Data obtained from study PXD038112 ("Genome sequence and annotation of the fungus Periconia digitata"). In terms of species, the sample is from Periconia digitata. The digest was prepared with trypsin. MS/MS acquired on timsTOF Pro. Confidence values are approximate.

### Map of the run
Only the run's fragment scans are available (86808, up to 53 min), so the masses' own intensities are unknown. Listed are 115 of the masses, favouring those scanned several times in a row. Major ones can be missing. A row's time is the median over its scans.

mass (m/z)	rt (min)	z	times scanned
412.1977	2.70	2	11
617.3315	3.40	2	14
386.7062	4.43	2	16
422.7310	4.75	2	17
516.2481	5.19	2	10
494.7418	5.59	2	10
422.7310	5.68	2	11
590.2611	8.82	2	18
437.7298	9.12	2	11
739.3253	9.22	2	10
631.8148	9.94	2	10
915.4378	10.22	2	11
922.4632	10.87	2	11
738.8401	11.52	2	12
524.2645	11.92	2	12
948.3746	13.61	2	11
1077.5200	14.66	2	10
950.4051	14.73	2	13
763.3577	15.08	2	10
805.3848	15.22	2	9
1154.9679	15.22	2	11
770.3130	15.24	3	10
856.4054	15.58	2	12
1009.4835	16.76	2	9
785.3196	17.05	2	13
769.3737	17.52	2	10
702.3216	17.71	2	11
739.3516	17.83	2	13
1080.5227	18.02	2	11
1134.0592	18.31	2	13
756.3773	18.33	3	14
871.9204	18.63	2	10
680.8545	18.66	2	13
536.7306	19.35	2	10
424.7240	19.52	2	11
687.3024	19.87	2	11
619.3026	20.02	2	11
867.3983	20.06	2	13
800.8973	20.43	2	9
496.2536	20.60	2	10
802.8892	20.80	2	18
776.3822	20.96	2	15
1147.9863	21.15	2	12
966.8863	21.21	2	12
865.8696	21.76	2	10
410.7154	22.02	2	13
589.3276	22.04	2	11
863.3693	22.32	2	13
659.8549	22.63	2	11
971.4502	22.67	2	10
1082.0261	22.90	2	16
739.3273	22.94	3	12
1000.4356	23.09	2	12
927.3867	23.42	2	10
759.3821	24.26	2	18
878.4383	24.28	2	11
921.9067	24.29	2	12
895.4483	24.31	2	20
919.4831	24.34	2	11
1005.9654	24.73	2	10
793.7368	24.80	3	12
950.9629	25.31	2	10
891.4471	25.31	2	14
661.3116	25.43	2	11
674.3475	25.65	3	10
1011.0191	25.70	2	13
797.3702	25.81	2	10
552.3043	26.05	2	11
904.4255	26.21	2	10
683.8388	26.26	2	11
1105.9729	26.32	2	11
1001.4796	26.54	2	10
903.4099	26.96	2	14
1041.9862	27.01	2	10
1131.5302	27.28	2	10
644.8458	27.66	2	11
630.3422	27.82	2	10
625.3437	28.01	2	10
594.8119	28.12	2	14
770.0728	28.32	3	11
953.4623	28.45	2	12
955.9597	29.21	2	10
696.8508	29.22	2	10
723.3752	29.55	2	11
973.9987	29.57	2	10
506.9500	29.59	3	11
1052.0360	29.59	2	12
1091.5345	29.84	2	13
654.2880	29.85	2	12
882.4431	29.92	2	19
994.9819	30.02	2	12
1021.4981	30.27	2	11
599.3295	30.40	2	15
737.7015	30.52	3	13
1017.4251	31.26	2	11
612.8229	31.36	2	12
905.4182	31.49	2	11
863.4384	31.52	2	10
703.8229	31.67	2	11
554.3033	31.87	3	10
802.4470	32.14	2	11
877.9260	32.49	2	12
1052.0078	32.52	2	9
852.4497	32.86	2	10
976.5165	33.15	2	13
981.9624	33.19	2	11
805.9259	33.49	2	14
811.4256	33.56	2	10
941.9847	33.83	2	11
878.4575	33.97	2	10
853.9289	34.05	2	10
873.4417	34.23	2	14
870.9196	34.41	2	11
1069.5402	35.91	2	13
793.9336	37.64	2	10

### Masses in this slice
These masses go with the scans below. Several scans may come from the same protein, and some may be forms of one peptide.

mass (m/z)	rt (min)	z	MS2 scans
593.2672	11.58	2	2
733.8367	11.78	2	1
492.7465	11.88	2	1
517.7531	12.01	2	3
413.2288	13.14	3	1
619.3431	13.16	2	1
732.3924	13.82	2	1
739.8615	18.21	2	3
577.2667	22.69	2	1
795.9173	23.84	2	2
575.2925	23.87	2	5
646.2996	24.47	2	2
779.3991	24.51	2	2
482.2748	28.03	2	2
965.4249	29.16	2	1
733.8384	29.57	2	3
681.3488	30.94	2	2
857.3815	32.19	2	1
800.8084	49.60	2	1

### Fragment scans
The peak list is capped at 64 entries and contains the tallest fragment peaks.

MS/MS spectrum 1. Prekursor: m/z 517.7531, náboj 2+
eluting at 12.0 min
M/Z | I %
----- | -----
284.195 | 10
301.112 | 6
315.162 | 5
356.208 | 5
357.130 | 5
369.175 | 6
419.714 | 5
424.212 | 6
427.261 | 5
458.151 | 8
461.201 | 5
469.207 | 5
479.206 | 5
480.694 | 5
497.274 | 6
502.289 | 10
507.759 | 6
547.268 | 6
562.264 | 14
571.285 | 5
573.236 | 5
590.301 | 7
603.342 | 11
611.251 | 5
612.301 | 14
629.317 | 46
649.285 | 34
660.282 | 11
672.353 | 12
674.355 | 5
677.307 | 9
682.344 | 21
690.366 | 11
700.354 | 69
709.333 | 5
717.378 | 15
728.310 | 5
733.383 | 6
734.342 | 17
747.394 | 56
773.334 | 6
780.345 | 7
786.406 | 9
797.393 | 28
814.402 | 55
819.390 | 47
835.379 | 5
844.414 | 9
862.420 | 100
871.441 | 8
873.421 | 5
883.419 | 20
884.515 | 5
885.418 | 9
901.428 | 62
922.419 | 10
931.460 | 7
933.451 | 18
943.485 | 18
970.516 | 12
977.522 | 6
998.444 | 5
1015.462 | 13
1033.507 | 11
Interpreted peaks: 502.289 y4+, 603.342 y5+, 690.366 y6+, 747.394 y7+, 862.420 y8+, 933.451 y9+, 672.353 y6-H2O+, 844.414 y8-H2O+
Proposed peptide: TADGSTVLDR
Probability correct: 99%

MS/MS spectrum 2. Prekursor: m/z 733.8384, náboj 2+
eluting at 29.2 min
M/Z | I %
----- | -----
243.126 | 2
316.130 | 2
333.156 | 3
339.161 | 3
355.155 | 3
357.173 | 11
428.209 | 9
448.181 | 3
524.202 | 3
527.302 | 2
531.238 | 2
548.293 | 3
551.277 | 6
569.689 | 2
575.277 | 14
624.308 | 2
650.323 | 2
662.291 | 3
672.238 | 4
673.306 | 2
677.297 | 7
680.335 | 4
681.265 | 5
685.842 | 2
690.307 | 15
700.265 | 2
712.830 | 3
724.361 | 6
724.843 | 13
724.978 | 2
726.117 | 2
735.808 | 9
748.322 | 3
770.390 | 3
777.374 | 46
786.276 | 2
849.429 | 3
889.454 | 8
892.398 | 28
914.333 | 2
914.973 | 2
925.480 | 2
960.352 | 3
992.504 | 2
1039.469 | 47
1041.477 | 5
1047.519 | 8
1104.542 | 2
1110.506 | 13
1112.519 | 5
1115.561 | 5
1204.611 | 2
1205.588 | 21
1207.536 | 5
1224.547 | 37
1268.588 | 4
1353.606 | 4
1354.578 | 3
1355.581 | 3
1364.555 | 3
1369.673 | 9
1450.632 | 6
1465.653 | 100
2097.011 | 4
Interpreted peaks: 551.277 y4+, 777.374 y6+, 892.398 y7+, 1039.469 y8+, 1110.506 y9+, 1224.547 y10+, 1353.606 y11+, 677.297 y11++, 357.173 b3+, 428.209 b4+, 575.277 b5+, 690.307 b6+, 1207.536 y10-NH3+, 339.161 b3-H2O+, 724.843 parent-H2O++, 333.156 internal NAF, 448.181 internal NAFD
Proposed peptide: IENAFDPEQEFK
Probability correct: 99%

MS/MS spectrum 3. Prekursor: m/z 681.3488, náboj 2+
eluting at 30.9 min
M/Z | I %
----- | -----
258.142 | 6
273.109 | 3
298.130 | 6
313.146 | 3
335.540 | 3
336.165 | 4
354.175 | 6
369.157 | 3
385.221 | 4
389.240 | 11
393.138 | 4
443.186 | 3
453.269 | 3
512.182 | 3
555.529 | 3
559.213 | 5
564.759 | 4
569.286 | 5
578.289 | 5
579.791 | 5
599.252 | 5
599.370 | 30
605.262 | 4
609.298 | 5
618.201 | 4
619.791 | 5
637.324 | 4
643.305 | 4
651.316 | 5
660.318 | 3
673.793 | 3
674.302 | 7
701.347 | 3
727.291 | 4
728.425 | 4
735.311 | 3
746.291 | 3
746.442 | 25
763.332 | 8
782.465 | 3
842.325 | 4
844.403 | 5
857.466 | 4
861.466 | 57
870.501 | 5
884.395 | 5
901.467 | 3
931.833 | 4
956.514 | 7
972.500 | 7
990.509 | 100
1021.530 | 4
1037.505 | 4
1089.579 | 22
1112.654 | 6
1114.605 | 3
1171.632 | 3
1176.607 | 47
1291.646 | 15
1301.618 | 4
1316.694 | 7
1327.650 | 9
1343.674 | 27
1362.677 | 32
Interpreted peaks: 389.240 y3+, 599.370 y5+, 746.442 y6+, 861.466 y7+, 990.509 y8+, 1089.579 y9+, 1176.607 y10+, 763.332 b7+, 258.142 y2-H2O+, 728.425 y6-H2O+, 972.500 y8-H2O+, 637.324 y11-NH3++, 354.175 b4-H2O+, 746.291 b7-NH3+, 453.269 internal PILE
Proposed peptide: ANSVEDFPILEK
Probability correct: 99%

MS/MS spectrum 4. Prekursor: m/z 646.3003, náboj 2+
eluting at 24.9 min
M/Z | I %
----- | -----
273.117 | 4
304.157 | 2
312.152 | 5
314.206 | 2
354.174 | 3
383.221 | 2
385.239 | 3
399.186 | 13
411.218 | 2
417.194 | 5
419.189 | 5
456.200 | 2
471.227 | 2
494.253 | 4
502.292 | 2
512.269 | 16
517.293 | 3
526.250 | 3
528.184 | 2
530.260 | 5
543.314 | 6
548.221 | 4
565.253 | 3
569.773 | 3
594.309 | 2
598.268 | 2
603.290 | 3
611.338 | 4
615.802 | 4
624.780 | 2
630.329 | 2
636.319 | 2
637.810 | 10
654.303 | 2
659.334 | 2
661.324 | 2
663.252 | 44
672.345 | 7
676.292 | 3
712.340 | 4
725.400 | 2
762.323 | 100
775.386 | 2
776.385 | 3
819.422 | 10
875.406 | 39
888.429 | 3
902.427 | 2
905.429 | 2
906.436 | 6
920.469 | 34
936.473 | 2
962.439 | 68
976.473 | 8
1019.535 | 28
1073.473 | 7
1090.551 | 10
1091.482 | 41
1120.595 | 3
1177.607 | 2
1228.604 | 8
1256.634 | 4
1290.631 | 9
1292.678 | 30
Interpreted peaks: 304.157 y2+, 419.189 y3+, 548.221 y4+, 663.252 y5+, 762.323 y6+, 875.406 y7+, 962.439 y8+, 1091.482 y9+, 417.194 b4+, 1073.473 y9-H2O+, 312.152 b3-H2O+, 399.186 b4-H2O+, 512.269 b5-H2O+, 611.338 b6-H2O+
Proposed peptide: SLESIVDEDER
Probability correct: 99%

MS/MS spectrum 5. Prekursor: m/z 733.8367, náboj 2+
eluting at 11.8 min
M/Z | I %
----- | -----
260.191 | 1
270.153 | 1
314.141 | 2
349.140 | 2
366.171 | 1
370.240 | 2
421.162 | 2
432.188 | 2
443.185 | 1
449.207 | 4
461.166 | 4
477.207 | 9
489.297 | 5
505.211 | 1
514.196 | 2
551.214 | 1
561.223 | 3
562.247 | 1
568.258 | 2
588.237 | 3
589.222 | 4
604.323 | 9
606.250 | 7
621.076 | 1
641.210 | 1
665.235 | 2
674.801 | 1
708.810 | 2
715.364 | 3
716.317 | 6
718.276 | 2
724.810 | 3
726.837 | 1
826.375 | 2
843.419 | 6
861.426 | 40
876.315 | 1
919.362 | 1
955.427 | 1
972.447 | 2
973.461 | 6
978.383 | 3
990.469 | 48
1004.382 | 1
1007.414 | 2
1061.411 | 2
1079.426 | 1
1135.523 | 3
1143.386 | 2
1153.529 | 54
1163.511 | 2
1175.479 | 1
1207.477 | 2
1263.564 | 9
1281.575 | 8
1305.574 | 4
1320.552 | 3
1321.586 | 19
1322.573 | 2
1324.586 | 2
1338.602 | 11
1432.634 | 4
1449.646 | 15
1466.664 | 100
Interpreted peaks: 260.191 y2+, 489.297 y4+, 604.323 y5+, 861.426 y7+, 990.469 y8+, 1153.529 y9+, 1281.575 y10+, 1338.602 y11+, 314.141 b4+, 477.207 b5+, 606.250 b6+, 978.383 b9+, 1079.426 b10+, 1207.477 b11+, 1320.552 b12+, 370.240 y3-H2O+, 715.364 y6-NH3+, 843.419 y7-H2O+, 972.447 y8-H2O+, 973.461 y8-NH3+, 1135.523 y9-H2O+, 568.258 y9-H2O++, 1263.564 y10-H2O+, 1321.586 y11-NH3+, 588.237 b6-H2O+, 589.222 b6-NH3+, 718.276 b7-NH3+, 1061.411 b10-H2O+, 1466.664 parent+
Proposed peptide: GAGQYEEQDTQIK
Probability correct: 99%

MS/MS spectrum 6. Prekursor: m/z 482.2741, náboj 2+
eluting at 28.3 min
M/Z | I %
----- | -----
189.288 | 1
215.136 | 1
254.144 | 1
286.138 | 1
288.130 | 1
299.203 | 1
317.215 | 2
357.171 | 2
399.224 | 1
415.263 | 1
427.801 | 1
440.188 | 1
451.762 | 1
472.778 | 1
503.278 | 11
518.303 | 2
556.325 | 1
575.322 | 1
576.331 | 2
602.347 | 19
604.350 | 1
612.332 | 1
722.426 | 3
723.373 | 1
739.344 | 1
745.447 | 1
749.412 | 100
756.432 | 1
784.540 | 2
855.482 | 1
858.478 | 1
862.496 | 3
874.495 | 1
Interpreted peaks: 503.278 y5+, 602.347 y6+, 749.412 y7+, 862.496 y8+, 215.136 b2+, 874.495 b8+
Proposed peptide: TIFVTQIAA
Probability correct: 99%

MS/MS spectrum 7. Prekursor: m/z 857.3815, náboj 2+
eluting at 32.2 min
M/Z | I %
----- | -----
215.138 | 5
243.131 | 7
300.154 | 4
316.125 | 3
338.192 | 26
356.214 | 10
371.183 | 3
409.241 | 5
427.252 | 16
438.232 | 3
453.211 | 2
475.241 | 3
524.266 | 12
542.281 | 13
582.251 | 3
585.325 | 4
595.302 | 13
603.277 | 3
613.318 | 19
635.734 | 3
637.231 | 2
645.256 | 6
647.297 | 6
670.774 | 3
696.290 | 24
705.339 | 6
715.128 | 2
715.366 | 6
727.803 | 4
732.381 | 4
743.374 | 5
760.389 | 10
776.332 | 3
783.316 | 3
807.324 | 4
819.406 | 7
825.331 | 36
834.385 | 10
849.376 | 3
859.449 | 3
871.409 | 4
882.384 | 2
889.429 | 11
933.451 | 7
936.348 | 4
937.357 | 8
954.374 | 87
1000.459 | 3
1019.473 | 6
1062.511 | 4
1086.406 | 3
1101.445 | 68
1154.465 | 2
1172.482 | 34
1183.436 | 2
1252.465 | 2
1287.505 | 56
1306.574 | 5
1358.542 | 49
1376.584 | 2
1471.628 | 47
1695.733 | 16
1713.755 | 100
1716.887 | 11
Interpreted peaks: 453.211 y3+, 582.251 y4+, 696.290 y5+, 825.331 y6+, 954.374 y7+, 1101.445 y8+, 1172.482 y9+, 1287.505 y10+, 1358.542 y11+, 1471.628 y12+, 243.131 b2+, 356.214 b3+, 427.252 b4+, 542.281 b5+, 613.318 b6+, 760.389 b7+, 889.429 b8+, 1376.584 b12+, 807.324 y6-H2O+, 937.357 y7-NH3+, 1154.465 y9-H2O+, 635.734 y10-NH3++, 670.774 y11-H2O++, 727.803 y12-NH3++, 409.241 b4-H2O+, 524.266 b5-H2O+, 595.302 b6-H2O+, 871.409 b8-H2O+, 1000.459 b9-H2O+, 215.138 a2+, 585.325 a6+, 1713.755 parent+, 300.154 internal LAD
Proposed peptide: ELLADAFEENEDYR
Probability correct: 99%

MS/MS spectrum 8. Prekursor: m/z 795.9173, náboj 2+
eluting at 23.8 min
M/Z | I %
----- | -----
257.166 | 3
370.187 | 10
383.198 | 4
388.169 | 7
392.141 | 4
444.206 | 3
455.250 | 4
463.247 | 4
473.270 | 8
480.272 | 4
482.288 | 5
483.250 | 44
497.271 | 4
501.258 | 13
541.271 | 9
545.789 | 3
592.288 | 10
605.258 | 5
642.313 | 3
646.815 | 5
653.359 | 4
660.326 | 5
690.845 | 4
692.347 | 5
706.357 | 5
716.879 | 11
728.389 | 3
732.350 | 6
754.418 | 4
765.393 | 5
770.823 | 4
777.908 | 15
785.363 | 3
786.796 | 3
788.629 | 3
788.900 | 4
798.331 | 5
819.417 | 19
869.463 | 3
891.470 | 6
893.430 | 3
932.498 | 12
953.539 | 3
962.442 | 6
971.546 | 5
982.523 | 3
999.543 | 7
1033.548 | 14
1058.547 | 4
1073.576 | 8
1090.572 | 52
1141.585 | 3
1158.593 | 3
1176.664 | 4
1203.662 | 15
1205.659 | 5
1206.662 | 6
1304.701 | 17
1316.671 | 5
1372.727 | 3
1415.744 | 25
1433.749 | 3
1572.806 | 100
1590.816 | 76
Interpreted peaks: 463.247 y4+, 592.288 y5+, 819.417 y7+, 932.498 y8+, 1033.548 y9+, 1090.572 y10+, 545.789 y10++, 1203.662 y11+, 1304.701 y12+, 716.879 y13++, 501.258 b5+, 999.543 b10+, 1316.671 b13+, 1415.744 y13-NH3+, 483.250 b5-H2O+, 642.313 b7-NH3+, 754.418 b8-H2O+, 982.523 b10-NH3+, 473.270 a5+, 971.546 a10+, 1590.816 parent+, 444.206 internal NLES
Proposed peptide: SAQTLGTINLESTQK
Probability correct: 99%

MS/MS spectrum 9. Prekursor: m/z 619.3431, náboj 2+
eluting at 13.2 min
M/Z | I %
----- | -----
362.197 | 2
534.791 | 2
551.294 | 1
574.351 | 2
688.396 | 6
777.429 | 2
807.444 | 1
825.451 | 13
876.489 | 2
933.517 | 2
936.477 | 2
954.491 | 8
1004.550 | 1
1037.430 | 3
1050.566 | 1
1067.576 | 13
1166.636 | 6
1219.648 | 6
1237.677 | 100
Interpreted peaks: 362.197 y4+, 574.351 y6+, 688.396 y7+, 825.451 y8+, 954.491 y9+, 1067.576 y10+, 1166.636 y11+, 777.429 b7+, 876.489 b8+, 933.517 b9+, 1004.550 b10+, 807.444 y8-H2O+, 936.477 y9-H2O+, 1050.566 y10-NH3+, 1237.677 parent+
Proposed peptide: AVLEHNLVGASK
Probability correct: 99%

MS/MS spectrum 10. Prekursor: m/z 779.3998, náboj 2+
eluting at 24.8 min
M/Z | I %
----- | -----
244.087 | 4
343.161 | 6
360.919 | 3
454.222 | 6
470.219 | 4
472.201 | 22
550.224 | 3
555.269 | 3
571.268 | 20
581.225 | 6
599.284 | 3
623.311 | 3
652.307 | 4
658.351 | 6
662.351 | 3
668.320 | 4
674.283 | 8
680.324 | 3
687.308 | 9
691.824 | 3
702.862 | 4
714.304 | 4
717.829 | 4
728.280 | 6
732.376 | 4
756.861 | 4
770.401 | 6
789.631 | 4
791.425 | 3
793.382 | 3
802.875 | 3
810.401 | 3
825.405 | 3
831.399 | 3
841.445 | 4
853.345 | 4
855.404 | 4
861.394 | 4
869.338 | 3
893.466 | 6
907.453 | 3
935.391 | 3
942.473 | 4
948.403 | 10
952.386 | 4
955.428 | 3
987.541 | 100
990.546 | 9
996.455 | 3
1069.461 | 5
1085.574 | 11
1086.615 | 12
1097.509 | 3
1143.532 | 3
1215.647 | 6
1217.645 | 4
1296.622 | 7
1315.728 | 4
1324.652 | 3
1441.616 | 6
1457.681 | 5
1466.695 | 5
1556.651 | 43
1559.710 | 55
Interpreted peaks: 791.425 y8+, 987.541 y10+, 1086.615 y11+, 1215.647 y12+, 244.087 b2+, 343.161 b3+, 472.201 b4+, 571.268 b5+, 668.320 b6+, 1324.652 b13+, 770.401 parent-H2O++
Proposed peptide: DQVEVPVAASSQISK
Probability correct: 90%

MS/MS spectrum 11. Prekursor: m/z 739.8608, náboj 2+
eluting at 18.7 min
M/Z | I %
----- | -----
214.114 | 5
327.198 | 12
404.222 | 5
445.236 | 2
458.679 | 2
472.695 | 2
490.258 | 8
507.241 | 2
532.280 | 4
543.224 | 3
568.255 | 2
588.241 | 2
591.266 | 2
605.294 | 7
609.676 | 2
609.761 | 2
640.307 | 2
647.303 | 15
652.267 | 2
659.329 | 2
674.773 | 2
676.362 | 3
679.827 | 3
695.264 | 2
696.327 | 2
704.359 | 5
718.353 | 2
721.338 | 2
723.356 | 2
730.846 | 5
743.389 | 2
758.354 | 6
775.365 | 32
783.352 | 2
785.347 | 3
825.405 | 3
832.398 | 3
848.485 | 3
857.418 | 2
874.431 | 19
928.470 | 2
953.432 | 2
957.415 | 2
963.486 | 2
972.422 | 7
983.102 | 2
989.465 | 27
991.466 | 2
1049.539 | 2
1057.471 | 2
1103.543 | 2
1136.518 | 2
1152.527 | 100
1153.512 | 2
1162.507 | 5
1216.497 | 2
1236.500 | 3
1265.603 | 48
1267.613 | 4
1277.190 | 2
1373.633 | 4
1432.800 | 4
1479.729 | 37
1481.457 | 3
Interpreted peaks: 404.222 y3+, 532.280 y4+, 647.303 y5+, 775.365 y6+, 874.431 y7+, 989.465 y8+, 1152.527 y9+, 1265.603 y10+, 214.114 b2+, 327.198 b3+, 490.258 b4+, 605.294 b5+, 704.359 b6+, 832.398 b7+, 758.354 y6-NH3+, 857.418 y7-NH3+, 972.422 y8-NH3+, 568.255 y9-NH3++, 1057.471 b9-H2O+, 676.362 a6+, 730.846 parent-H2O++
Proposed peptide: NVIYDVQDQQTR
Probability correct: 99%

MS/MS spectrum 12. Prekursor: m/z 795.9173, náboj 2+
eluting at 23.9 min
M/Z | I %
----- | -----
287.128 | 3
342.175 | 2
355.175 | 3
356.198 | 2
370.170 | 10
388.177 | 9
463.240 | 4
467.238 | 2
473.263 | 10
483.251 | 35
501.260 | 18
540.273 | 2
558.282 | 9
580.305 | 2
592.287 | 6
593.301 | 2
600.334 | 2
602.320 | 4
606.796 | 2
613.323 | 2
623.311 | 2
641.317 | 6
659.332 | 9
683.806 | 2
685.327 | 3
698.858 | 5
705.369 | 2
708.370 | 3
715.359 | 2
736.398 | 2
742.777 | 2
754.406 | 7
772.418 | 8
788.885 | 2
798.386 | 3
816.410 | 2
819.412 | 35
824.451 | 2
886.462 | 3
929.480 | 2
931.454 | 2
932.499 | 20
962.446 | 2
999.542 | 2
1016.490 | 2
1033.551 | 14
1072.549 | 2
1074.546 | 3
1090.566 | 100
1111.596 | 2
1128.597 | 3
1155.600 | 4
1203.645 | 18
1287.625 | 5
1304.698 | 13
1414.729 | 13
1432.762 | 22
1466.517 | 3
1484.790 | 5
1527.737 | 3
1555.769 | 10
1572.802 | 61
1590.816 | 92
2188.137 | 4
Same precursor as scan 8 and at about the same time. Recurring here: scan 8's y4+, y5+, y7+, y8+, y9+, y10+, y11+ and y12+.
Interpreted peaks: 463.240 y4+, 592.287 y5+, 705.369 y6+, 819.412 y7+, 932.499 y8+, 1033.551 y9+, 1090.566 y10+, 1203.645 y11+, 602.320 y11++, 1304.698 y12+, 1432.762 y13+, 287.128 b3+, 388.177 b4+, 501.260 b5+, 558.282 b6+, 659.332 b7+, 772.418 b8+, 886.462 b9+, 999.542 b10+, 1128.597 b11+, 1072.549 y10-H2O+, 1414.729 y13-H2O+, 708.370 y13-NH3++, 370.170 b4-H2O+, 483.251 b5-H2O+, 540.273 b6-H2O+, 641.317 b7-H2O+, 754.406 b8-H2O+, 1590.816 parent+
Proposed peptide: SAQTLGTINLESTQK
Probability correct: 99%

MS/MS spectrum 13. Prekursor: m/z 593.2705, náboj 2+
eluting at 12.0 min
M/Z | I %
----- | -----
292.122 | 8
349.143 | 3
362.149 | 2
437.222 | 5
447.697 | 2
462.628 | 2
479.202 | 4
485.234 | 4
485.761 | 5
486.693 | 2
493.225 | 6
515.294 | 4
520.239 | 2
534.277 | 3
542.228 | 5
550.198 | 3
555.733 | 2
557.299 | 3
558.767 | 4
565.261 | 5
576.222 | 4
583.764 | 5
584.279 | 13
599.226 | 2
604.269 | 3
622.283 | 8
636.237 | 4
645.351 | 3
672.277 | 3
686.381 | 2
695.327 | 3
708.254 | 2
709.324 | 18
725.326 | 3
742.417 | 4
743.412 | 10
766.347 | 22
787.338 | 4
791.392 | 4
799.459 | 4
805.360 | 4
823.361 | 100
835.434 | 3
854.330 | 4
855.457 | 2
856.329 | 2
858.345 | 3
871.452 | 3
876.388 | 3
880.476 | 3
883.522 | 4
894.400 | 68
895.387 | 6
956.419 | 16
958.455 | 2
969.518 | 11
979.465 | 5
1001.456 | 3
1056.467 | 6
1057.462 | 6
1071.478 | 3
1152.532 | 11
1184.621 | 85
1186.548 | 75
Interpreted peaks: 437.222 y3+, 565.261 y5+, 622.283 y6+, 709.324 y7+, 766.347 y8+, 823.361 y9+, 894.400 y10+, 447.697 y10++, 1057.462 y11+, 292.122 b3+, 604.269 y6-H2O+, 805.360 y9-H2O+, 876.388 y10-H2O+, 520.239 y11-H2O++
Proposed peptide: GAYAGGSGGAFDR
Probability correct: 90%

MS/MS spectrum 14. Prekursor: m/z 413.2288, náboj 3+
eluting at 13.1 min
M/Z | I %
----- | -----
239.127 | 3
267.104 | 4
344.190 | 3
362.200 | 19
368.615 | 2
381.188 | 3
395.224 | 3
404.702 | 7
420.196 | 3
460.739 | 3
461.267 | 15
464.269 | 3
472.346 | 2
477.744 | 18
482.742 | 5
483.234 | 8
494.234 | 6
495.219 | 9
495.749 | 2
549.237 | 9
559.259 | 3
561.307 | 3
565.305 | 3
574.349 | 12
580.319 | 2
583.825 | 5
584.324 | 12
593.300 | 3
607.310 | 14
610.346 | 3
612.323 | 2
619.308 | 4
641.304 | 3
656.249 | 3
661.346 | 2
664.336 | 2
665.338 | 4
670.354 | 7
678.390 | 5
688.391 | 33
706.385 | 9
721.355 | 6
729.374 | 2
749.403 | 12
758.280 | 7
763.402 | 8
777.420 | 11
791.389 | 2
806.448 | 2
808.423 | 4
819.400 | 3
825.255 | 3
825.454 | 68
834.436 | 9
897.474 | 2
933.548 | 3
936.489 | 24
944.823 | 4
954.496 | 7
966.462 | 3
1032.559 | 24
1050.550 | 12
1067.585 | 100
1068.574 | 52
Same neutral mass as scan 9, in a different charge state and at about the same time. Shared peaks include that scan's b7+, y4+, y6+, y7+, y8+, y9+ and y10+.
Interpreted peaks: 362.200 y4+, 461.267 y5+, 574.349 y6+, 688.391 y7+, 825.454 y8+, 954.496 y9+, 477.744 y9++, 1067.585 y10+, 583.825 y11++, 664.336 b6+, 777.420 b7+, 344.190 y4-H2O+, 808.423 y8-NH3+, 936.489 y9-H2O+, 1050.550 y10-NH3+, 395.224 b4-H2O+, 267.104 internal EH, 494.234 internal LEHN
Proposed peptide: AVLEHNLVGASK
Probability correct: 99%

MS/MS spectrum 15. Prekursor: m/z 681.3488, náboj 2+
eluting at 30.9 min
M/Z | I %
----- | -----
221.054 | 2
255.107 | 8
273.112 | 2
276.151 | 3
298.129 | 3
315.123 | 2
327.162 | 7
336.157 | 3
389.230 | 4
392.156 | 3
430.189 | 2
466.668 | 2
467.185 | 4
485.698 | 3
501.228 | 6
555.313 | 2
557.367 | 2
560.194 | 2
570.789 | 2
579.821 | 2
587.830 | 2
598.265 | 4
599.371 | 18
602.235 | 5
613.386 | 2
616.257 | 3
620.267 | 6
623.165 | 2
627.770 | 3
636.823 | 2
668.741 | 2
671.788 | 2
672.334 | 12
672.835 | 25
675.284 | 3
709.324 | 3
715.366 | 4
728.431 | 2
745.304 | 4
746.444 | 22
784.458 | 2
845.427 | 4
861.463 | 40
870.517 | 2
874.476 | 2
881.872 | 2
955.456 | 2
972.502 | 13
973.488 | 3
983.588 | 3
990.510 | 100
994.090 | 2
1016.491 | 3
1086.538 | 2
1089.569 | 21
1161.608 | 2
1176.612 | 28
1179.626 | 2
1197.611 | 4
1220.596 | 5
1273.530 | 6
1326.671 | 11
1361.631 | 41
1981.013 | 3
Same precursor as scan 3 and at about the same time. Recurring here: that scan's y3+, y5+, y6+, y7+, y8+, y9+ and y10+.
Interpreted peaks: 276.151 y2+, 389.230 y3+, 599.371 y5+, 746.444 y6+, 861.463 y7+, 990.510 y8+, 1089.569 y9+, 1176.612 y10+, 501.228 b5+, 616.257 b6+, 1086.538 b10+, 728.431 y6-H2O+, 972.502 y8-H2O+, 973.488 y8-NH3+, 636.823 y11-H2O++, 255.107 b3-H2O+, 745.304 b7-H2O+, 955.456 b9-H2O+, 672.334 parent-H2O++, 672.835 parent-NH3++, 430.189 internal NSVE
Proposed peptide: ANSVEDFPILEK
Probability correct: 99%

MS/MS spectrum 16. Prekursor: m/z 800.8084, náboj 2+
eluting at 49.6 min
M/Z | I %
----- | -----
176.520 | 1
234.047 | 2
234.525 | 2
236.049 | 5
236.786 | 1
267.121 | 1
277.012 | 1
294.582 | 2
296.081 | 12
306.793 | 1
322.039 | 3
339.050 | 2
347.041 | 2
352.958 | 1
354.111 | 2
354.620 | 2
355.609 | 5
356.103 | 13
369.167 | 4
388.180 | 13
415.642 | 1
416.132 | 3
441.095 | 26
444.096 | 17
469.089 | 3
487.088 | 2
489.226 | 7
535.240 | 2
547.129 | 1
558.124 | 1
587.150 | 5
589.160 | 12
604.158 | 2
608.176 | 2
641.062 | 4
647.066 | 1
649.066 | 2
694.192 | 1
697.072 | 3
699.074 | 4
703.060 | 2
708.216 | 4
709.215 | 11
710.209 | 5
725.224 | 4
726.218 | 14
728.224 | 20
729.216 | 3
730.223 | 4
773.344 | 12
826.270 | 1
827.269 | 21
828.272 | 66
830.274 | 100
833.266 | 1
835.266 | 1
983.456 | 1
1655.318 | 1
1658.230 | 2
Interpreted peaks: -
Proposed peptide: no reliable match

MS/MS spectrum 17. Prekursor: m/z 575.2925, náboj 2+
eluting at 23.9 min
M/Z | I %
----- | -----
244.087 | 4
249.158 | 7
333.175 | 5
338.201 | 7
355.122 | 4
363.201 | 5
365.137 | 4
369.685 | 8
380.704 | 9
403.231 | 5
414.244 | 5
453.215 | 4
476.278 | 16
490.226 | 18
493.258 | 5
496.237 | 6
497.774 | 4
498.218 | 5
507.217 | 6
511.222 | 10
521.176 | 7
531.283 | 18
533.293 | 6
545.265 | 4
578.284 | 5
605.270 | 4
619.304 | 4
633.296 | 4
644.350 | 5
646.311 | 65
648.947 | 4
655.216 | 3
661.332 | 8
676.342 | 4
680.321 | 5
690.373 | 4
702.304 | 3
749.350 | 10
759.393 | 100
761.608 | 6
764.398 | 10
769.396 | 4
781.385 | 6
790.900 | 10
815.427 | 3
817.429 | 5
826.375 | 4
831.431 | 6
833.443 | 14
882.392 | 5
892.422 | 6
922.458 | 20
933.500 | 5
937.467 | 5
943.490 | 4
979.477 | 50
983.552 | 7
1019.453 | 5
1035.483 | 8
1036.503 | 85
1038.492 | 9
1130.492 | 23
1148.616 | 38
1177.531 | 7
Interpreted peaks: 403.231 y3+, 531.283 y4+, 646.311 y5+, 759.393 y6+, 922.458 y7+, 979.477 y8+, 1036.503 y9+, 619.304 b6+, 453.215 y7-NH3++
Proposed peptide: LGGYIDQIDR
Probability correct: 99%

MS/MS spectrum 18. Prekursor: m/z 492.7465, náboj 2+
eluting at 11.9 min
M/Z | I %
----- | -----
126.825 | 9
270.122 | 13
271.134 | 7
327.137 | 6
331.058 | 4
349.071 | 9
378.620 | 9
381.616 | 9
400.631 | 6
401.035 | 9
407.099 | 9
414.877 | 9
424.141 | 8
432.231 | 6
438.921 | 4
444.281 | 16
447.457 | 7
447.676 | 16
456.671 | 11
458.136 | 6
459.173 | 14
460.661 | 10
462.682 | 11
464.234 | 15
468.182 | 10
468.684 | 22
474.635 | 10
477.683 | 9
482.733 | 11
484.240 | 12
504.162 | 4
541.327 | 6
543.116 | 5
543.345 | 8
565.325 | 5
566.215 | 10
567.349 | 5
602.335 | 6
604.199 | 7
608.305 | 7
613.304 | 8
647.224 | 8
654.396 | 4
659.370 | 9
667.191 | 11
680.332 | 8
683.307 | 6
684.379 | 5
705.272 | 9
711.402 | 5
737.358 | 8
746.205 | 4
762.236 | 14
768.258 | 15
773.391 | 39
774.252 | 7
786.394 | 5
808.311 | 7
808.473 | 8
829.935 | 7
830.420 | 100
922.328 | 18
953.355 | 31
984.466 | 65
Interpreted peaks: 444.281 y4+, 543.345 y5+, 773.391 y7+, 830.420 y8+, 464.234 y9++, 737.358 b8+, 424.141 b5-H2O+, 484.240 parent-NH3++
Proposed peptide: GPGDDVPVTK
Probability correct: 99%

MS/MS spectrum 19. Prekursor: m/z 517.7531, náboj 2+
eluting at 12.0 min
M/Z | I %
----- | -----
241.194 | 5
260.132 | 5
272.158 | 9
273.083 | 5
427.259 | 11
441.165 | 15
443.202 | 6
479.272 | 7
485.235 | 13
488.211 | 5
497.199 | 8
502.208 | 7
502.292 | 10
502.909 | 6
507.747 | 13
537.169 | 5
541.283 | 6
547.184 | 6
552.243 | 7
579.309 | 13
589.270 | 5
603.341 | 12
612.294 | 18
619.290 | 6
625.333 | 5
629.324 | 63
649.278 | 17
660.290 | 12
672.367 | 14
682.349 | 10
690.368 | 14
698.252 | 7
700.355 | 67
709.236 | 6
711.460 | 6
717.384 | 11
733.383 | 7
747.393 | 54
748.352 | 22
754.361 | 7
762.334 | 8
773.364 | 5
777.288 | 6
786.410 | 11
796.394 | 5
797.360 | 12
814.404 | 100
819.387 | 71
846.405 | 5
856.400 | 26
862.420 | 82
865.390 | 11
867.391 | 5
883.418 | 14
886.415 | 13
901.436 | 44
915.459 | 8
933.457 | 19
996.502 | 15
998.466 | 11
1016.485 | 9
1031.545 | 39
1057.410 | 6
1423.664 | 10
The same precursor as scan 1 and at about the same time. Shared peaks include scan 1's y4+, y5+, y6+, y7+, y8+ and y9+.
Interpreted peaks: 502.292 y4+, 603.341 y5+, 690.368 y6+, 747.393 y7+, 862.420 y8+, 933.457 y9+, 672.367 y6-H2O+
Proposed peptide: TADGSTVLDR
Probability correct: 99%

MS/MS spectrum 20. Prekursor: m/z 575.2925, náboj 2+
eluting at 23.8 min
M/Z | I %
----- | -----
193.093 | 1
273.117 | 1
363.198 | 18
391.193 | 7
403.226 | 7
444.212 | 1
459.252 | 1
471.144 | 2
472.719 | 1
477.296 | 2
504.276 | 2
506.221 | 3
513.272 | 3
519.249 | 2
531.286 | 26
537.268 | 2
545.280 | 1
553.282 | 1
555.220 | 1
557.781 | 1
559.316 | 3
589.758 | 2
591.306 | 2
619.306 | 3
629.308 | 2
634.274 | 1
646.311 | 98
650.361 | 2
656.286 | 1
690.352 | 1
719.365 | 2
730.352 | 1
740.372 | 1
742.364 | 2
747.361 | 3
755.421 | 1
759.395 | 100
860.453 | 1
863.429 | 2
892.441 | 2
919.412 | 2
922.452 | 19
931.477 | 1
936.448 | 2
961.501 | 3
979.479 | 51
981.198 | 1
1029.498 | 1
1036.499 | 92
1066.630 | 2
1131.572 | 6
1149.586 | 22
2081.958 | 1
Same precursor as scan 17 and at about the same time. Recurring here: scan 17's b6+, y3+, y4+, y5+, y6+, y7+, y8+ and y9+.
Interpreted peaks: 403.226 y3+, 531.286 y4+, 646.311 y5+, 759.395 y6+, 922.452 y7+, 979.479 y8+, 1036.499 y9+, 391.193 b4+, 504.276 b5+, 619.306 b6+, 747.361 b7+, 860.453 b8+, 273.117 y2-NH3+, 513.272 y4-H2O+, 742.364 y6-NH3+, 363.198 a4+, 591.306 a6+, 719.365 a7+, 1149.586 parent+
Proposed peptide: LGGYIDQIDR
Probability correct: 99%

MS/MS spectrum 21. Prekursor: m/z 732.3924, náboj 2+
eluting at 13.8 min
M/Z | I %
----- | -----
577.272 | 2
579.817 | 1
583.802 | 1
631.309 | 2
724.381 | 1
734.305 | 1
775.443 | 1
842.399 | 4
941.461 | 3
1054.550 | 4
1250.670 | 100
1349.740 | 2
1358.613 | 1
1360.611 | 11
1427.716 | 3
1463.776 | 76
Interpreted peaks: 842.399 y7+, 941.461 y8+, 1054.550 y9+, 1250.670 y11+, 1349.740 y12+, 1463.776 parent+
Proposed peptide: NVPVIVQHTEAEK
Probability correct: 99%

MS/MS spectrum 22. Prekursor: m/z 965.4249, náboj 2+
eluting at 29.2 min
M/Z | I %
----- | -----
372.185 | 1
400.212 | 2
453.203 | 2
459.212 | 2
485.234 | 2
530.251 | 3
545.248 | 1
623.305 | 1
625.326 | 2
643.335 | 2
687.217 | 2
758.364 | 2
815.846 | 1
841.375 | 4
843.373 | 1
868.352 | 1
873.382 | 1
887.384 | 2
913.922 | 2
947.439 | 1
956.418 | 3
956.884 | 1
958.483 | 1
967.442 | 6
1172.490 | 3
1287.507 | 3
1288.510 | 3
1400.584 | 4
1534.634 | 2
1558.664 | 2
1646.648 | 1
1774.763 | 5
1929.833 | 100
Interpreted peaks: 453.203 y3+, 623.305 y5+, 841.375 y7+, 956.418 y8+, 1172.490 y10+, 1287.507 y11+, 1400.584 y12+, 1558.664 y14+, 887.384 y17++, 372.185 b5+, 459.212 b6+, 530.251 b7+, 643.335 b8+, 758.364 b9+, 873.382 b10+, 625.326 b8-H2O+, 1929.833 parent+, 1288.510 y11+ iso1
Proposed peptide: GVSGASALDDTDMSGIDYR
Probability correct: 99%

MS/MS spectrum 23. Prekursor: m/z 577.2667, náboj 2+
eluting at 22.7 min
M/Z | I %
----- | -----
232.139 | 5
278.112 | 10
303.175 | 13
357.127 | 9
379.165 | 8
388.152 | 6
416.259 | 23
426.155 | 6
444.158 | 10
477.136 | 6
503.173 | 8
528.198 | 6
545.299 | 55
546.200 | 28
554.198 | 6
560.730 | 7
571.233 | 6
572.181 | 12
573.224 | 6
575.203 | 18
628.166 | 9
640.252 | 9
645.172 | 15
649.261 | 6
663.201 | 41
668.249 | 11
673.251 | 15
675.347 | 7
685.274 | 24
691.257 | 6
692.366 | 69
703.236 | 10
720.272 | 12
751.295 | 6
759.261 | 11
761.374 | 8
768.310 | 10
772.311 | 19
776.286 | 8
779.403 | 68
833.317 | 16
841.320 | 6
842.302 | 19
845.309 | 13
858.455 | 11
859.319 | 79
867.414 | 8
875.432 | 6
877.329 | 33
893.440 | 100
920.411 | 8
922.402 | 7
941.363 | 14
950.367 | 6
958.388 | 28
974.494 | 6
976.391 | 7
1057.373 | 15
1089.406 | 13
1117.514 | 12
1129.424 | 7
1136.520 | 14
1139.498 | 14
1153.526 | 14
Interpreted peaks: 232.139 y2+, 303.175 y3+, 416.259 y4+, 545.299 y5+, 692.366 y6+, 779.403 y7+, 893.440 y8+, 675.347 y6-NH3+, 875.432 y8-H2O+, 1153.526 parent+
Proposed peptide: EMNSFELAGR
Probability correct: 99%

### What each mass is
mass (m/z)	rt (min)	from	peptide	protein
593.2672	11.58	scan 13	GAYAGGSGGAFDR	RRM domain-containing protein (A0A9W4XLY9)
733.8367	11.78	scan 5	GAGQYEEQDTQIK	COP9 signalosome complex subunit 4 (A0A9W4XLB5)
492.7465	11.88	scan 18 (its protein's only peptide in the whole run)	GPGDDVPVTK	HCP-like protein (A0A9W4XHT9) (rests on one peptide)
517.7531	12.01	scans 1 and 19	TADGSTVLDR	COP9 signalosome complex subunit 4 (A0A9W4XLB5)
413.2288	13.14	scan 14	AVLEHNLVGASK	COP9 signalosome complex subunit 4 (A0A9W4XLB5)
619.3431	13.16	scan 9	AVLEHNLVGASK	COP9 signalosome complex subunit 4 (A0A9W4XLB5)
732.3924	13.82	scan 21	NVPVIVQHTEAEK	RRM domain-containing protein (A0A9W4XLY9)
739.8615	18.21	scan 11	NVIYDVQDQQTR	COP9 signalosome complex subunit 4 (A0A9W4XLB5)
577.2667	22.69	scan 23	EMNSFELAGR	RRM domain-containing protein (A0A9W4XLY9)
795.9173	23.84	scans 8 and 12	SAQTLGTINLESTQK	COP9 signalosome complex subunit 4 (A0A9W4XLB5)
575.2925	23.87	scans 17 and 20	LGGYIDQIDR	COP9 signalosome complex subunit 4 (A0A9W4XLB5)
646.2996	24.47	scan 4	SLESIVDEDER	COP9 signalosome complex subunit 4 (A0A9W4XLB5)
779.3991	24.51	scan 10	DQVEVPVAASSQISK	RRM domain-containing protein (A0A9W4XLY9)
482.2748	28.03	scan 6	TIFVTQIAA	RRM domain-containing protein (A0A9W4XLY9)
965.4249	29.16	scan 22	GVSGASALDDTDMSGIDYR	RRM domain-containing protein (A0A9W4XLY9)
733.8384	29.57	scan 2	IENAFDPEQEFK	RRM domain-containing protein (A0A9W4XLY9)
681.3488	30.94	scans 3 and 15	ANSVEDFPILEK	COP9 signalosome complex subunit 4 (A0A9W4XLB5)
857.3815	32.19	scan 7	ELLADAFEENEDYR	COP9 signalosome complex subunit 4 (A0A9W4XLB5)
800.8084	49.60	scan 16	unassigned	-

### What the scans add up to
- Scans 1, 3, 4, 5, 7, 8, 9, 11, 12, 14, 15, 17, 19 and 20: 9 peptides of COP9 signalosome complex subunit 4 (PDIGIT_LOCUS2306, A0A9W4XLB5). These scans cover residues 95-121, 123-137, 173-184, 212-222, 255-266, 293-314 and 348-357 of its 470 residues.
- Scans 2, 6, 10, 13, 21, 22 and 23: 7 peptides of RRM domain-containing protein (PDIGIT_LOCUS9600, A0A9W4XLY9). These scans cover residues 240-248, 306-318, 403-412, 454-466, 474-492, 506-520 and 537-548 of its 634 residues.